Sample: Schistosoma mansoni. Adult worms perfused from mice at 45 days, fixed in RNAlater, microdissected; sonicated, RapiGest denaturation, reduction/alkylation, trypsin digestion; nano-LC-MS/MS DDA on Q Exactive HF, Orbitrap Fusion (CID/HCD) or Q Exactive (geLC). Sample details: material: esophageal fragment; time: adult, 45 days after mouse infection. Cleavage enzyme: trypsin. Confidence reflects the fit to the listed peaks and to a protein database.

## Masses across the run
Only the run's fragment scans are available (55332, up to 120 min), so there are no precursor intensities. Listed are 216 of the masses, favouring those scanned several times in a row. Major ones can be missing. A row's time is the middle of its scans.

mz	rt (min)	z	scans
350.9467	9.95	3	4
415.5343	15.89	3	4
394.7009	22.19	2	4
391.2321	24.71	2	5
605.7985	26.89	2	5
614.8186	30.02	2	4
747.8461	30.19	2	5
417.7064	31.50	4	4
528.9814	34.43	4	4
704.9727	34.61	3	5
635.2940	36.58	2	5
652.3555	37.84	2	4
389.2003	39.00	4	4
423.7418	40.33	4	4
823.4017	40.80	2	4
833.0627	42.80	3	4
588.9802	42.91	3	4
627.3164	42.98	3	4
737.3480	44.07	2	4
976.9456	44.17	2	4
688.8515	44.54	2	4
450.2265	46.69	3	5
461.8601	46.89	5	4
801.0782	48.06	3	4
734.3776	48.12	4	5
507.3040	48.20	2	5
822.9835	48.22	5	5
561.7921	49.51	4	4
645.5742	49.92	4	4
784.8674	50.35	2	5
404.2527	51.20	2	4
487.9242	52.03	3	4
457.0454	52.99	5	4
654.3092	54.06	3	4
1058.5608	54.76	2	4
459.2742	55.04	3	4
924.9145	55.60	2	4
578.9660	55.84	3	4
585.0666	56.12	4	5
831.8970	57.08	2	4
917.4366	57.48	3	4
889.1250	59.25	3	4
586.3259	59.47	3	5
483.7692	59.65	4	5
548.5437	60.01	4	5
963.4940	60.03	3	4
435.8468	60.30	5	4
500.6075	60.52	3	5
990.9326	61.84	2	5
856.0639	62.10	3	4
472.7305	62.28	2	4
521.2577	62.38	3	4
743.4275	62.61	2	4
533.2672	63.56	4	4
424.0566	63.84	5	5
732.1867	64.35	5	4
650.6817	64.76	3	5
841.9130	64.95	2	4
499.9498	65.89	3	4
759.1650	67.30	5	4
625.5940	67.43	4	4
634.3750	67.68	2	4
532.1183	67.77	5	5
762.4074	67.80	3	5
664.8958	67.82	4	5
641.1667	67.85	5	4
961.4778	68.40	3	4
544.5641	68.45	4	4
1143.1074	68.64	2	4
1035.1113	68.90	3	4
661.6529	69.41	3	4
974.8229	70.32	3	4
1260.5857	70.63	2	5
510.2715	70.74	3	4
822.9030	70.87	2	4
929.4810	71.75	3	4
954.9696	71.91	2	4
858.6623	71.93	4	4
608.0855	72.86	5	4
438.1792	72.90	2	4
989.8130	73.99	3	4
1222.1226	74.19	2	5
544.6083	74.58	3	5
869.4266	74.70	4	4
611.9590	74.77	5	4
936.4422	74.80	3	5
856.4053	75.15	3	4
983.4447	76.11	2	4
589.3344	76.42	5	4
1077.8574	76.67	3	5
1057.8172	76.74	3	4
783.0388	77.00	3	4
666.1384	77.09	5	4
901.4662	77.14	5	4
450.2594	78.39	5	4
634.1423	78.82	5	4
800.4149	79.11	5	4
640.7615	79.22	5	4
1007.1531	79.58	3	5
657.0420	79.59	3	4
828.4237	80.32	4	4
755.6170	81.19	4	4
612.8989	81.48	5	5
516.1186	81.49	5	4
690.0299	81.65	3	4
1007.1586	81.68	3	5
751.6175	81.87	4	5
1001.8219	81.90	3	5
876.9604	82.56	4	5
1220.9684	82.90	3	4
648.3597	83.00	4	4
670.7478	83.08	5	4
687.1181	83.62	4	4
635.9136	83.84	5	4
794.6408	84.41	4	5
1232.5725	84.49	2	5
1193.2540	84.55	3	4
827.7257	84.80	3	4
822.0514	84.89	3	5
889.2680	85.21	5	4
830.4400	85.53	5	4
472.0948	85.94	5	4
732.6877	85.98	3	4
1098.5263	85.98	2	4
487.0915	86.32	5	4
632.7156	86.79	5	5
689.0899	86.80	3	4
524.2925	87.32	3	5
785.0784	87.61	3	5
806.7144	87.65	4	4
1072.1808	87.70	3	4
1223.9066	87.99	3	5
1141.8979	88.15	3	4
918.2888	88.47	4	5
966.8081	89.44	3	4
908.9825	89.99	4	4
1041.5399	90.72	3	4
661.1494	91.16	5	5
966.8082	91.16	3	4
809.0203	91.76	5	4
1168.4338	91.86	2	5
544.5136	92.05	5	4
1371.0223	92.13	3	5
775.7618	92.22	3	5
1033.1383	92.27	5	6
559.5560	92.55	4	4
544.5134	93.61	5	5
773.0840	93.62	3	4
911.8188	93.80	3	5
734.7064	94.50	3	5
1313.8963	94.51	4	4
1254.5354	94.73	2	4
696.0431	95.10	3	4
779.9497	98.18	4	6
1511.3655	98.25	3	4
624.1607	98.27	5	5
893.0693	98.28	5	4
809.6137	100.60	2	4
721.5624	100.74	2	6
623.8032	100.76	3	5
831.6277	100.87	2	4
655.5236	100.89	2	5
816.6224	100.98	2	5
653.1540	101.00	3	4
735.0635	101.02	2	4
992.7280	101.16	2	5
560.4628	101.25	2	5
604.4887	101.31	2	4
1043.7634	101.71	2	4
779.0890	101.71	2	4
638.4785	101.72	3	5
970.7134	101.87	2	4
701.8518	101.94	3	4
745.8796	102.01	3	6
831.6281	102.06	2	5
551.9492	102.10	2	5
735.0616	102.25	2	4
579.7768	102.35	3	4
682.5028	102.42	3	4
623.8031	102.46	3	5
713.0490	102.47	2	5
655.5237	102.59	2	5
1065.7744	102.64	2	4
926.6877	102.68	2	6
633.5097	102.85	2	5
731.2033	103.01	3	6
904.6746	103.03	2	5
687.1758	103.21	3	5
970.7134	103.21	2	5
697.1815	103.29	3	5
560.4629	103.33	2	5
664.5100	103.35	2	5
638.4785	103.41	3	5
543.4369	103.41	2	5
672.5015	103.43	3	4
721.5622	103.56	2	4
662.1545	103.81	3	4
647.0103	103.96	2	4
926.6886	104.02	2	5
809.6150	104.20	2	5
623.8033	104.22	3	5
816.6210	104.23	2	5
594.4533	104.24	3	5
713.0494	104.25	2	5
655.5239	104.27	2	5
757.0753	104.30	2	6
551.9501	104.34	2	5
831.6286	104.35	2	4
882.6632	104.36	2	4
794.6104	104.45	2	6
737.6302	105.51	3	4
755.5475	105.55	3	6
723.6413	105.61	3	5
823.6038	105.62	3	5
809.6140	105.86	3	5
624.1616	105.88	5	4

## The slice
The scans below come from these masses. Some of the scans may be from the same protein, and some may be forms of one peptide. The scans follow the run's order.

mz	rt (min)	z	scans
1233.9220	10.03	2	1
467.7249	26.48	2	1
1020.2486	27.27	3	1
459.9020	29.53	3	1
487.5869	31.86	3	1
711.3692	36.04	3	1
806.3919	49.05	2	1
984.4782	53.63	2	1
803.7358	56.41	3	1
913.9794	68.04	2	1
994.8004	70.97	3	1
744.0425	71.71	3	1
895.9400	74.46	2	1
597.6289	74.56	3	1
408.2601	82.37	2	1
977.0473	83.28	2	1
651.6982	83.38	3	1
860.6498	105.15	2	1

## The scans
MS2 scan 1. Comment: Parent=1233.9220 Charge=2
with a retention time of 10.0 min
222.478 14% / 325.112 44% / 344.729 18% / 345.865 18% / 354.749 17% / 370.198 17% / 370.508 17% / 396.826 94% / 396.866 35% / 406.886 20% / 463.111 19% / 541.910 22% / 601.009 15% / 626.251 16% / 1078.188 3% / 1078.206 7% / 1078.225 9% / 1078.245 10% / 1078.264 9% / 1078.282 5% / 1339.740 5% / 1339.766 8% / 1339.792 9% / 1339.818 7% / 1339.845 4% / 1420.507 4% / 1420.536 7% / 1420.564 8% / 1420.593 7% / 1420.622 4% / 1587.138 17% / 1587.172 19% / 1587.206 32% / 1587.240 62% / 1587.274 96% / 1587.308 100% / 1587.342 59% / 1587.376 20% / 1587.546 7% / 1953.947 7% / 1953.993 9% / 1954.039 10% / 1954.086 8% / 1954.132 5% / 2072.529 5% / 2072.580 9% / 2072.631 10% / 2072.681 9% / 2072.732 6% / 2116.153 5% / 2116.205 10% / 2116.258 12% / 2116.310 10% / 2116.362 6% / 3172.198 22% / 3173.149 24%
Peaks accounted for: no ion series assigned
Ranked matches: none found

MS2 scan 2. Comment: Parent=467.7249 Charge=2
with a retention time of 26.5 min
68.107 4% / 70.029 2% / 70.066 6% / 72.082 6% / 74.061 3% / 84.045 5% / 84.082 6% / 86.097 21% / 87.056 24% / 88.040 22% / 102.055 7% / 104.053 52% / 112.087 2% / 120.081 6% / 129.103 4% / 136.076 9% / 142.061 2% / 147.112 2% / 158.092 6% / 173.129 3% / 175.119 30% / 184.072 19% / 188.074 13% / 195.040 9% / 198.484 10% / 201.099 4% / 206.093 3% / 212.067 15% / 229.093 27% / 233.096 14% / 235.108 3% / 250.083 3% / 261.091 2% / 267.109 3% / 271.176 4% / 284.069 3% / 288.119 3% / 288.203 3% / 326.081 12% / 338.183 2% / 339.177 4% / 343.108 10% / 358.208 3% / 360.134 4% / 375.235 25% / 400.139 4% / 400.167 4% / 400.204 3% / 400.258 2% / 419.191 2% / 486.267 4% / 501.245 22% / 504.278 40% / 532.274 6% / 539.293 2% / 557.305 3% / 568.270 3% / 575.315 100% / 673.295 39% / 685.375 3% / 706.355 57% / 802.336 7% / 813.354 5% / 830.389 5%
Peaks accounted for: 175.119 y1 | 288.203 y2 | 375.235 y3 | 504.278 y4 | 575.315 y5 | 706.355 y6 | 229.093 b2 | 360.134 b3 | 158.092 y1-NH3 | 271.176 y2-NH3 | 358.208 y3-NH3 | 486.267 y4-H2O | 557.305 y5-H2O | 212.067 b2-NH3 | 343.108 b3-NH3 | 87.056 a1 | 201.099 a2 | 288.119 AES internal | 84.045 immonium E-H2O | 86.097 immonium L/I | 102.055 immonium E | 104.053 immonium M | 112.087 immonium R-NH3
Ranked matches:
1) NNMAESLR, probability 99%

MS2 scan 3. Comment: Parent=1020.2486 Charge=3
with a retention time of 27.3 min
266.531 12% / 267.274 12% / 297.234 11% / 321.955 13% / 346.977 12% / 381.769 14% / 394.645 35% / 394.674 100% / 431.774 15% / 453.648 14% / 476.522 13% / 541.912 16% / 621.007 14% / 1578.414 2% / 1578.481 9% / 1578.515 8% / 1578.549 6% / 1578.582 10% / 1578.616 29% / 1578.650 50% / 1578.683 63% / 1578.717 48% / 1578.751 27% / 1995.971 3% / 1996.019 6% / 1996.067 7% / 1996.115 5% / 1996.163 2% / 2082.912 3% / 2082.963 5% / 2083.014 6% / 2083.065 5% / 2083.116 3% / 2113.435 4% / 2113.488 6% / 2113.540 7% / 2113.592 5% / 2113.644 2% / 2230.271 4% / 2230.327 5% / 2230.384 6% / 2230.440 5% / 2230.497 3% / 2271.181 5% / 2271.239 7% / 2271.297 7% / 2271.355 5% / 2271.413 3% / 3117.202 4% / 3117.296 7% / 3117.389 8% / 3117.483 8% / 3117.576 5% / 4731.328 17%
Peaks accounted for: no ion series assigned
Ranked matches: no peptide assigned

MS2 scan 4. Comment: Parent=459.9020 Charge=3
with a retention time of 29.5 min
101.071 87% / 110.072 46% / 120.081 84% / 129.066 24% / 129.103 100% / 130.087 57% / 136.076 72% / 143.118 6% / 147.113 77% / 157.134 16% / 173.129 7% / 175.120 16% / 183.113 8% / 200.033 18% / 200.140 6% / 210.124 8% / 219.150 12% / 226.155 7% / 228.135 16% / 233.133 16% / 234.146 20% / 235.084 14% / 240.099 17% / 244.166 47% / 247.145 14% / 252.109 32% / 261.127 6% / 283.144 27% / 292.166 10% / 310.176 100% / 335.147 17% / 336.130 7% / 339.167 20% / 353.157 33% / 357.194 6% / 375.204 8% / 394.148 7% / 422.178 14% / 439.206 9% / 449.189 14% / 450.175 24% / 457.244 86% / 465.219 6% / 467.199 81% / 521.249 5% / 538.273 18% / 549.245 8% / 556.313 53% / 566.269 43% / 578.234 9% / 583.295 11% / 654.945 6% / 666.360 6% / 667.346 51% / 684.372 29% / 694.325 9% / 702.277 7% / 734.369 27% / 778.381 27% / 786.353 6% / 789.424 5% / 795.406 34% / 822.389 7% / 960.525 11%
Peaks accounted for: 147.113 y1 | 465.219 y4 | 375.204 y6++ | 457.244 b8++ | 129.103 y1-H2O | 130.087 y1-NH3 | 538.273 y9-H2O++ | 101.071 a1
Ranked matches:
1) QGVESQRKTC(cam)GK, probability 15%
2) QQSERRSSSGQK, probability 5%
Different peptides fit this precursor.

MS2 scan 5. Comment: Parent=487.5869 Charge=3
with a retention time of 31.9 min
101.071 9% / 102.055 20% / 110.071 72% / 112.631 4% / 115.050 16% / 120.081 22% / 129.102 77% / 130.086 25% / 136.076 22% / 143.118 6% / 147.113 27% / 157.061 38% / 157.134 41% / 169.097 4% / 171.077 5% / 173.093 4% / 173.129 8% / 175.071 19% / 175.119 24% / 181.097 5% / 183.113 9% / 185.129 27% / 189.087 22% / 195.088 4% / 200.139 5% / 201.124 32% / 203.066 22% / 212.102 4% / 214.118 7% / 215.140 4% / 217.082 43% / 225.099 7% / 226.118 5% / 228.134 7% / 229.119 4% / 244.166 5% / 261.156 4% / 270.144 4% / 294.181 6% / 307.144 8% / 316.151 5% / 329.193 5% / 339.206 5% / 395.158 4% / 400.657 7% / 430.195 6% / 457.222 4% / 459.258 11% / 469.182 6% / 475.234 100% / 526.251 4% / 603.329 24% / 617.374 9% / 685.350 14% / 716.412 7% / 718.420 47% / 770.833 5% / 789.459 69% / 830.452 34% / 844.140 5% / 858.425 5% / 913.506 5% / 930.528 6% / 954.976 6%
Peaks accounted for: 147.113 y1 | 307.144 y2 | 475.234 y4 | 603.329 y5 | 716.412 y6 | 830.452 y7 | 203.066 b2 | 316.151 b3 | 858.425 b8 | 129.102 y1-H2O | 130.086 y1-NH3 | 457.222 y4-H2O | 175.071 a2 | 430.195 SEVN internal | 102.055 immonium E
Ranked matches:
1) SDISEVNLKPAC(cam)K, probability 99%

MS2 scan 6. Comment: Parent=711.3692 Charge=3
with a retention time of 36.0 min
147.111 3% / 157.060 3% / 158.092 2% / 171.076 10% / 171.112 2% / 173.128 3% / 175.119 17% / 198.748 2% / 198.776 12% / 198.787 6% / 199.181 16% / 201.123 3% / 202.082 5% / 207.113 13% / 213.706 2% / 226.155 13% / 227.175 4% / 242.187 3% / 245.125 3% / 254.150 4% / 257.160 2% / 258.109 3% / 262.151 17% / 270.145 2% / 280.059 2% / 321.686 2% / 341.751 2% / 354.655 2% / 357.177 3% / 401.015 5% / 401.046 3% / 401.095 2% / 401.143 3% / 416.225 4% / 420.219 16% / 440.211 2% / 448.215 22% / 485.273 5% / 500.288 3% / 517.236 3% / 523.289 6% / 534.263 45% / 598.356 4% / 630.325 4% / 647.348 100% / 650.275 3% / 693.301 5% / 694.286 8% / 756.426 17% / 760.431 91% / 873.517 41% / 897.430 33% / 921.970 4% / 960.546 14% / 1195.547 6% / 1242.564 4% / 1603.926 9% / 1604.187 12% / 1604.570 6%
Peaks accounted for: 175.119 y1 | 262.151 y2 | 420.219 y4 | 534.263 y5 | 647.348 y6 | 760.431 y7 | 873.517 y8 | 960.546 y9 | 242.187 b2 | 598.356 b5 | 158.092 y1-NH3 | 245.125 y2-NH3 | 517.236 y5-NH3 | 630.325 y6-NH3 | 897.430 b8-NH3 | 1242.564 b12-NH3 | 173.128 SL-CO internal | 199.181 LI-CO internal | 201.123 SL internal | 202.082 SN internal | 227.175 LI internal | 257.160 KQ internal | 258.109 QE internal | 357.177 QEV internal | 401.143 NDGN internal | 485.273 KQEV internal
Ranked matches:
1) LKQEVSNDGNSSLIINSASR, probability 99%

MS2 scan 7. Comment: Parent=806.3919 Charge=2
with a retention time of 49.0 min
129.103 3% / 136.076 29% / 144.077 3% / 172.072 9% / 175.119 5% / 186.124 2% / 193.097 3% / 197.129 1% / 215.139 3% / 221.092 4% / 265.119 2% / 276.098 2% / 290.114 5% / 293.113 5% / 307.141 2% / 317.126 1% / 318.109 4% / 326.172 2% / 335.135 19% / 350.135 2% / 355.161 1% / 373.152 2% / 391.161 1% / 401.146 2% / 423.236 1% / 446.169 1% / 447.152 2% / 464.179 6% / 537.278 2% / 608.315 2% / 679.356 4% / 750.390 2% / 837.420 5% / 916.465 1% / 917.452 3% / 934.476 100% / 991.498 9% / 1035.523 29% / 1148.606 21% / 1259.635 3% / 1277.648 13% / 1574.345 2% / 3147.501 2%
Peaks accounted for: 175.119 y1 | 423.236 y3 | 537.278 y4 | 608.315 y5 | 679.356 y6 | 750.390 y7 | 837.420 y8 | 934.476 y9 | 1035.523 y10 | 1148.606 y11 | 1277.648 y12 | 172.072 b2 | 335.135 b3 | 464.179 b4 | 916.465 y9-H2O | 917.452 y9-NH3 | 1259.635 y12-H2O | 317.126 b3-H2O | 318.109 b3-NH3 | 446.169 b4-H2O | 447.152 b4-NH3 | 144.077 a2 | 307.141 a3 | 193.097 GY-CO internal | 197.129 LT-H2O internal | 215.139 LT internal | 221.092 GY internal | 265.119 YE-CO internal | 293.113 YE internal | 350.135 GYE internal | 136.076 immonium Y
Ranked matches:
1) NGYELTPSAAANFTR, probability 99%

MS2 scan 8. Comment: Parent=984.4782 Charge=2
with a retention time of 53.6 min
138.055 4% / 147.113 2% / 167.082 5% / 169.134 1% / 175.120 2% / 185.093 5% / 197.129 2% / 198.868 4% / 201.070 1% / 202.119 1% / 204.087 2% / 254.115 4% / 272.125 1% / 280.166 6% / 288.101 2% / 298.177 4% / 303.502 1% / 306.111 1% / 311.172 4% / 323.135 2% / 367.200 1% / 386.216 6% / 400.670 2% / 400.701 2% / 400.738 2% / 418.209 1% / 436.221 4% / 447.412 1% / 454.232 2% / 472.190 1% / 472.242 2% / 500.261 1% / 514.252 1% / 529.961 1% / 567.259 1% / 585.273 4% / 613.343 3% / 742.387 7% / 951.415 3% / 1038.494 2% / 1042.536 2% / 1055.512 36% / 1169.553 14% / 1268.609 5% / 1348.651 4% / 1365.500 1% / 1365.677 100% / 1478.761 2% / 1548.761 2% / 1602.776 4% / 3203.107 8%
Peaks accounted for: 175.120 y1 | 386.216 y3 | 500.261 y4 | 613.343 y5 | 742.387 y6 | 1055.512 y9 | 1169.553 y10 | 585.273 y10++ | 1268.609 y11 | 1365.677 y12 | 1478.761 y13 | 306.111 b3 | 1038.494 y9-NH3 | 1348.651 y12-NH3 | 1548.761 y14-NH3 | 201.070 b2-H2O | 288.101 b3-H2O | 472.190 b5-H2O | 167.082 SP-H2O internal | 169.134 PV-CO internal | 185.093 SP internal | 197.129 PV internal | 254.115 SSP-H2O internal | 272.125 SSP internal | 280.166 PSL-H2O internal | 298.177 PSL internal | 311.172 PVN internal | 454.232 ELNP internal
Ranked matches:
1) MSSPSLPVNPTDELNPNR, probability 99%

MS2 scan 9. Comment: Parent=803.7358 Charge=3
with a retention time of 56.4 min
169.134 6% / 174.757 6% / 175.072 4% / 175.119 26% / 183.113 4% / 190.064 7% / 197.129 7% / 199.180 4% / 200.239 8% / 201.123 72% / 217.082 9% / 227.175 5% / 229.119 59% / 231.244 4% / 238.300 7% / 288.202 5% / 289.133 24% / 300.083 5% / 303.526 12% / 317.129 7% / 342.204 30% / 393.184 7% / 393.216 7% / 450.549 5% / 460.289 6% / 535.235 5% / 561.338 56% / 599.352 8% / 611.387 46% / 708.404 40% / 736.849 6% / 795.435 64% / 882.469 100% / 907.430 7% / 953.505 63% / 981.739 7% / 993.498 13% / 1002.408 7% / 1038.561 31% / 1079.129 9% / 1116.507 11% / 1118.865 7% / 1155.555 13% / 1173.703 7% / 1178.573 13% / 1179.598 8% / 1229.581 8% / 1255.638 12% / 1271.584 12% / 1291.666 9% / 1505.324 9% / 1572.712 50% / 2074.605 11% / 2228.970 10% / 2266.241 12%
Peaks accounted for: 175.119 y1 | 288.202 y2 | 460.289 y4 | 561.338 y5 | 708.404 y6 | 795.435 y7 | 882.469 y8 | 953.505 y9 | 1155.555 y11 | 229.119 b2 | 342.204 b3 | 611.387 b5 | 1038.561 b9 | 201.123 a2 | 175.072 SS internal | 199.180 LL-CO internal | 217.082 TD internal | 227.175 LL internal
Ranked matches:
1) DLLLRPSNETDSDASSFTATIR, probability 99%

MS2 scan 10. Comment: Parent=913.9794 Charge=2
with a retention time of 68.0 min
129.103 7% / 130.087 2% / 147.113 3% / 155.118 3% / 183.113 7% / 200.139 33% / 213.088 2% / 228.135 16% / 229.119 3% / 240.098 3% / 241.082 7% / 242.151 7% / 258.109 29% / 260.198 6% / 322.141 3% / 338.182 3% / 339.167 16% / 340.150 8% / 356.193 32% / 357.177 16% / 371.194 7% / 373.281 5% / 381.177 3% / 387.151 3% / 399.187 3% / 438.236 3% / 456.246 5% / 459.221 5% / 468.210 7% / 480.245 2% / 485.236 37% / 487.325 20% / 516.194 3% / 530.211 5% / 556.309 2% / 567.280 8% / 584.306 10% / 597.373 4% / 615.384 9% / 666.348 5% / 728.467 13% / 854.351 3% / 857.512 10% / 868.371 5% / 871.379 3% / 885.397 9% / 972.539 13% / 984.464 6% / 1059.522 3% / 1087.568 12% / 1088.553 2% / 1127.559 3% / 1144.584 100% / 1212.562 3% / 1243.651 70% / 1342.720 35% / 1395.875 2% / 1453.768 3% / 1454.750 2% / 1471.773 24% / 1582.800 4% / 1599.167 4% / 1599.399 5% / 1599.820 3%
Peaks accounted for: 147.113 y1 | 260.198 y2 | 373.281 y3 | 487.325 y4 | 615.384 y5 | 728.467 y6 | 857.512 y7 | 972.539 y8 | 1087.568 y9 | 1144.584 y10 | 1243.651 y11 | 1342.720 y12 | 1471.773 y13 | 1599.820 y14 | 228.135 b2 | 356.193 b3 | 485.236 b4 | 584.306 b5 | 1212.562 b11 | 129.103 y1-H2O | 130.087 y1-NH3 | 1127.559 y10-NH3 | 1453.768 y13-H2O | 1454.750 y13-NH3 | 1582.800 y14-NH3 | 338.182 b3-H2O | 339.167 b3-NH3 | 468.210 b4-NH3 | 567.280 b5-NH3 | 666.348 b6-NH3 | 200.139 a2 | 556.309 a5 | 229.119 EV internal | 240.098 QE-H2O internal | 242.151 LQ internal | 258.109 QE internal | 357.177 QEV internal | 371.194 LQE internal | 387.151 VGDD internal | 456.246 QEVV internal
Ranked matches:
1) NLQEVVGDDELQNLLK, probability 99%

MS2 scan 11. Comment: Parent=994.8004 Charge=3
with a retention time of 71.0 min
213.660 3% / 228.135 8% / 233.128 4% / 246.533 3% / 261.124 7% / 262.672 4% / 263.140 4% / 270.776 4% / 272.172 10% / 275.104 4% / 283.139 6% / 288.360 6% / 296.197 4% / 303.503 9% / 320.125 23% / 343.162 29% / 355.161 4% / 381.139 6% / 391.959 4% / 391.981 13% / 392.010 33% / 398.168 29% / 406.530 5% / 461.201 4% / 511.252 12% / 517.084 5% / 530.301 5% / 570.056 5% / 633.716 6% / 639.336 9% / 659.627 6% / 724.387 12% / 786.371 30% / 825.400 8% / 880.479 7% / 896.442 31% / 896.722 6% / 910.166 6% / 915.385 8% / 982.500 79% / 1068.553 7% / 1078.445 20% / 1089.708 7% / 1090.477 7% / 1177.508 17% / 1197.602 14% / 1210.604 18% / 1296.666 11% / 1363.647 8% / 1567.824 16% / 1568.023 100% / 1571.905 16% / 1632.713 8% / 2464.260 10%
Peaks accounted for: 272.172 y2 | 639.336 y5 | 825.400 y7 | 896.442 y8 | 228.135 b2 | 343.162 b3
Ranked matches:
1) LNDYPYLGSYDELDN(deam)TLVAADVMHPR, probability 50%
2) LNDYPYLGSYDELDNTLVAADVMHPR via the M+1 peak, probability 10%
The 1 Da shift has two readings: isotope or deamidation.

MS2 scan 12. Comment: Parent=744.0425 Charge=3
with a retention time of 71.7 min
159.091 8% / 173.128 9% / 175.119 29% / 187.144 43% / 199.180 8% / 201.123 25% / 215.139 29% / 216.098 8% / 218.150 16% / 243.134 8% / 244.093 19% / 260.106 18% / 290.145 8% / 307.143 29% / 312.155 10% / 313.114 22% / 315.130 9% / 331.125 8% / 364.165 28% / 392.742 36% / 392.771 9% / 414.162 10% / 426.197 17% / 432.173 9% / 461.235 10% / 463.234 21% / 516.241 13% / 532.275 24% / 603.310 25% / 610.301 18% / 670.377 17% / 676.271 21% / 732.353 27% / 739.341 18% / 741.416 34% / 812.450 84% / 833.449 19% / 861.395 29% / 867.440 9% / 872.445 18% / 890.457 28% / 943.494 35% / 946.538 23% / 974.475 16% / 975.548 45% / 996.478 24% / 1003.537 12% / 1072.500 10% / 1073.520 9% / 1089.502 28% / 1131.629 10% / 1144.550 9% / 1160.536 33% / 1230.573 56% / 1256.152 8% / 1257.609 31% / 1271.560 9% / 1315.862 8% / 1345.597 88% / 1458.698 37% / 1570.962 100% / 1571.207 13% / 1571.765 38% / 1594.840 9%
Peaks accounted for: 307.143 y2 | 364.165 y3 | 463.234 y4 | 610.301 y5 | 739.341 y6 | 867.440 y7 | 996.478 y8 | 1230.573 y10 | 1345.597 y11 | 1458.698 y12 | 1571.765 y13 | 215.139 b2 | 312.155 b3-H2O | 187.144 a2 | 313.114 DQS-H2O internal | 331.125 DQS internal | 432.173 TDQS internal
Ranked matches:
1) ITDQSILLDSFEKEFVGC(cam)K via the M+1 peak, probability 98%

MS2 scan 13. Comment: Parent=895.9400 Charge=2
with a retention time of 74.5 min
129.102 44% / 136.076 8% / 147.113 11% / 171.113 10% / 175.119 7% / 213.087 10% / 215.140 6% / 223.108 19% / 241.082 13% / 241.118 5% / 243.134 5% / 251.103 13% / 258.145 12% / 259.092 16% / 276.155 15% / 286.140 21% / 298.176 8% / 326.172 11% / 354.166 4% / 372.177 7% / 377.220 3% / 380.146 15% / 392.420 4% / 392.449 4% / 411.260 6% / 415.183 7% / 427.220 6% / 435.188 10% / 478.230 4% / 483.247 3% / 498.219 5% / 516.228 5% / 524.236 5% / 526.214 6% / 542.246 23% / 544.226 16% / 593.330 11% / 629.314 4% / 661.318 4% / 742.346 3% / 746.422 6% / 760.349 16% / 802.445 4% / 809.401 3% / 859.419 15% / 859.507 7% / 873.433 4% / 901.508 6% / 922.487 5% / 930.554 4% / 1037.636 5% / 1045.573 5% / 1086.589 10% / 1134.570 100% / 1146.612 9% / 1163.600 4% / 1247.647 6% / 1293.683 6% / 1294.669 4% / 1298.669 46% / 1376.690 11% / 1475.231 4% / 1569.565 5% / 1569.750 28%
Peaks accounted for: 276.155 y2 | 593.330 y5 | 809.401 y7 | 922.487 y8 | 1134.570 y10 | 1247.647 y11 | 1376.690 y12 | 286.140 b3 | 415.183 b4 | 544.226 b5 | 526.214 b5-H2O | 258.145 a3 | 516.228 a5 | 326.172 LPD internal | 354.166 IEE-H2O internal | 372.177 IEE internal | 427.220 PDLT internal | 435.188 TDFA internal | 542.246 PDLTD internal
Ranked matches:
1) DGIEELPDLTDFAVKE, probability 99%

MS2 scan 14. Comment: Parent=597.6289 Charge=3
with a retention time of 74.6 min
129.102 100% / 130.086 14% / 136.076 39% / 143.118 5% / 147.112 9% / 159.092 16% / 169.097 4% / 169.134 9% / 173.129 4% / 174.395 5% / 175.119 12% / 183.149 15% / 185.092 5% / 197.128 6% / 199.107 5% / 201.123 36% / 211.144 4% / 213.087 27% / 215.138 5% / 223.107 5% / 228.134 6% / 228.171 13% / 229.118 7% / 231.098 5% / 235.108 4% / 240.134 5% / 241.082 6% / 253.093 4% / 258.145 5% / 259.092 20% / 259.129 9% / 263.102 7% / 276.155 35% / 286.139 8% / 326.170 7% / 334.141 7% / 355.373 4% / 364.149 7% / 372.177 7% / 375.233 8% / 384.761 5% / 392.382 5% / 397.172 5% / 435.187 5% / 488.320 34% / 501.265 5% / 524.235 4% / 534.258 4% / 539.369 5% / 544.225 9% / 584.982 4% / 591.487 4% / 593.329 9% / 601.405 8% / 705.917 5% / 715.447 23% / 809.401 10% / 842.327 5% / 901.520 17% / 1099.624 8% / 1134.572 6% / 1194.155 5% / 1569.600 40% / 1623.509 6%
Same neutral mass as scan 13, at another charge and at about the same time. The peaks in common include that scan's b3, b5, y2, y5, y7 and y10.
Peaks accounted for: 276.155 y2 | 593.329 y5 | 809.401 y7 | 1134.572 y10 | 286.139 b3 | 544.225 b5 | 259.129 y2-NH3 | 397.172 b4-H2O | 258.145 a3
Ranked matches:
1) DGIEELPDLTDFAVKE, probability 90%

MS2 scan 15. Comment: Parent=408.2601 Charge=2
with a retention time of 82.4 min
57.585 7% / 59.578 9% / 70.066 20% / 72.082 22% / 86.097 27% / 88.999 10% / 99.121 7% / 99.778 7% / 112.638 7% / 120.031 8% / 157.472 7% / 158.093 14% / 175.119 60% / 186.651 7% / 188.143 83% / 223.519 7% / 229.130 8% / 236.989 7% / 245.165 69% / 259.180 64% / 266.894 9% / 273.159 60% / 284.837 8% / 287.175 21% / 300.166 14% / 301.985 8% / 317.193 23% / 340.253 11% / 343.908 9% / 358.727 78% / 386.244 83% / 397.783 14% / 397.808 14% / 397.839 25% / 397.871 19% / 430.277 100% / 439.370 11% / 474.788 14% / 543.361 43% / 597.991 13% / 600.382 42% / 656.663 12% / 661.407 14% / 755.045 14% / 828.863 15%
Peaks accounted for: no ion series assigned
Ranked matches: unassigned

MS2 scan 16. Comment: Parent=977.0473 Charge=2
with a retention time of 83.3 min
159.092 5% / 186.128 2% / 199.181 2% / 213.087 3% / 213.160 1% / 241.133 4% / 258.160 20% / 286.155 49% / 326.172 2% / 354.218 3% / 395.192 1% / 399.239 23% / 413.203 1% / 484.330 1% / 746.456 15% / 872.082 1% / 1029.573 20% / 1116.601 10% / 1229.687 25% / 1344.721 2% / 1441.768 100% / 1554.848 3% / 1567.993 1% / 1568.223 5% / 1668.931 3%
Peaks accounted for: 746.456 y6 | 1029.573 y9 | 1116.601 y10 | 1229.687 y11 | 1344.721 y12 | 1441.768 y13 | 1554.848 y14 | 286.155 b2 | 399.239 b3 | 258.160 a2 | 213.087 PD internal | 213.160 VL internal | 326.172 IPD internal | 413.203 PDLS internal | 159.092 immonium W
Ranked matches:
1) WVLIPDLSPGEPFIITR, probability 99%

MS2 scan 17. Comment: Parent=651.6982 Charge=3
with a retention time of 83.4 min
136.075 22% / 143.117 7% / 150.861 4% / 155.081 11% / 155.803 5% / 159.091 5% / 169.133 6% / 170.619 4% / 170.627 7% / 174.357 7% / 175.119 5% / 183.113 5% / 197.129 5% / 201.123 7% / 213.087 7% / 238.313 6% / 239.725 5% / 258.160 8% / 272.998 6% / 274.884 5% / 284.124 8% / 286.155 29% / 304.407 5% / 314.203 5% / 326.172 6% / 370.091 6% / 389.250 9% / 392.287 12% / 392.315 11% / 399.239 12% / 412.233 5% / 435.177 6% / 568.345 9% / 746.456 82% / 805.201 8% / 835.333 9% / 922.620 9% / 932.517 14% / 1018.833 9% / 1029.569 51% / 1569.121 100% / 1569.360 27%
Same neutral mass as scan 16, at another charge and at about the same time. Recurring here: scan 16's b2, b3, y6 and y9.
Peaks accounted for: 175.119 y1 | 389.250 y3 | 746.456 y6 | 932.517 y8 | 1029.569 y9 | 286.155 b2 | 399.239 b3 | 258.160 a2 | 284.124 PGE internal | 326.172 IPD internal | 159.091 immonium W
Ranked matches:
1) WVLIPDLSPGEPFIITR, probability 90%

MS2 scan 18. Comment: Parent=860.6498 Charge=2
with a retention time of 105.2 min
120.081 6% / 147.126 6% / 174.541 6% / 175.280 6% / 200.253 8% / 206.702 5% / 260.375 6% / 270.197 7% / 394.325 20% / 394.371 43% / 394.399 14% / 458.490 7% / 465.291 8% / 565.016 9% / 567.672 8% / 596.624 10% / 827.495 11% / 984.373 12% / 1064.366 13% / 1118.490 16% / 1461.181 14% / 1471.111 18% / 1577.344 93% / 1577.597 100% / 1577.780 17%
Peaks accounted for: no ion series assigned
Ranked matches: none found

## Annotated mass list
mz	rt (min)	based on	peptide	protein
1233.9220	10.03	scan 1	unknown	-
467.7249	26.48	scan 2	NNMAESLR	Proteasome subunit beta (A0A3Q0KHT5)
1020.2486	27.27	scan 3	unknown	-
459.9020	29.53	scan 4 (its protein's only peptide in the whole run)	QGVESQRKTC(cam)GK (only a guess)	Uncharacterized protein (G4VLE2), if the peptide is right (rests on one peptide)
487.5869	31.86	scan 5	SDISEVNLKPAC(cam)K	Putative double-stranded rna-binding protein zn72d (A0A3Q0KNA3)
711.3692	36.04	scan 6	LKQEVSNDGNSSLIINSASR	Putative double-stranded rna-binding protein zn72d (A0A3Q0KNA3)
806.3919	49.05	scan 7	NGYELTPSAAANFTR	Proteasome subunit beta (A0A3Q0KHT5)
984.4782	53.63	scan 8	MSSPSLPVNPTDELNPNR	Tyrosine--tRNA ligase (A0A3Q0KLH2)
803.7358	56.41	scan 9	DLLLRPSNETDSDASSFTATIR	Putative fh1/fh2 domains-containing protein (Formin homolog overexpressed in spleen) (Fhos) (A0A5K4ETQ4)
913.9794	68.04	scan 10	NLQEVVGDDELQNLLK	Tyrosine--tRNA ligase (A0A3Q0KLH2)
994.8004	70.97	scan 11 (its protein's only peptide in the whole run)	LNDYPYLGSYDELDN(deam)TLVAADVMHPR (uncertain)	Chloride channel protein (A0A5K4F9S1), if the peptide is right (rests on one peptide)
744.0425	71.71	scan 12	ITDQSILLDSFEKEFVGC(cam)K via the M+1 peak	Tyrosine--tRNA ligase (A0A3Q0KLH2)
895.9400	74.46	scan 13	DGIEELPDLTDFAVKE	Proteasome subunit beta (A0A3Q0KHT5)
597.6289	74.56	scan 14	DGIEELPDLTDFAVKE	Proteasome subunit beta (A0A3Q0KHT5)
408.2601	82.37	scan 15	unknown	-
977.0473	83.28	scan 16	WVLIPDLSPGEPFIITR	Tyrosine--tRNA ligase (A0A3Q0KLH2)
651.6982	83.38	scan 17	WVLIPDLSPGEPFIITR	Tyrosine--tRNA ligase (A0A3Q0KLH2)
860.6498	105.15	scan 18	unknown	-

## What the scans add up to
- Scans 2, 7, 13 and 14: 3 peptides of Proteasome subunit beta (A0A3Q0KHT5). These scans cover residues 63-85 and 178-193 of its 193 residues.
- Scans 5 and 6: 2 peptides of Putative double-stranded rna-binding protein zn72d (A0A3Q0KNA3). These scans cover residues 243-262 and 648-660 of its 958 residues.
- Scans 8, 10, 12, 16 and 17: 4 peptides of Tyrosine--tRNA ligase (A0A3Q0KLH2). These scans cover residues 12-27, 379-397, 703-719 and 856-873 of its 1056 residues.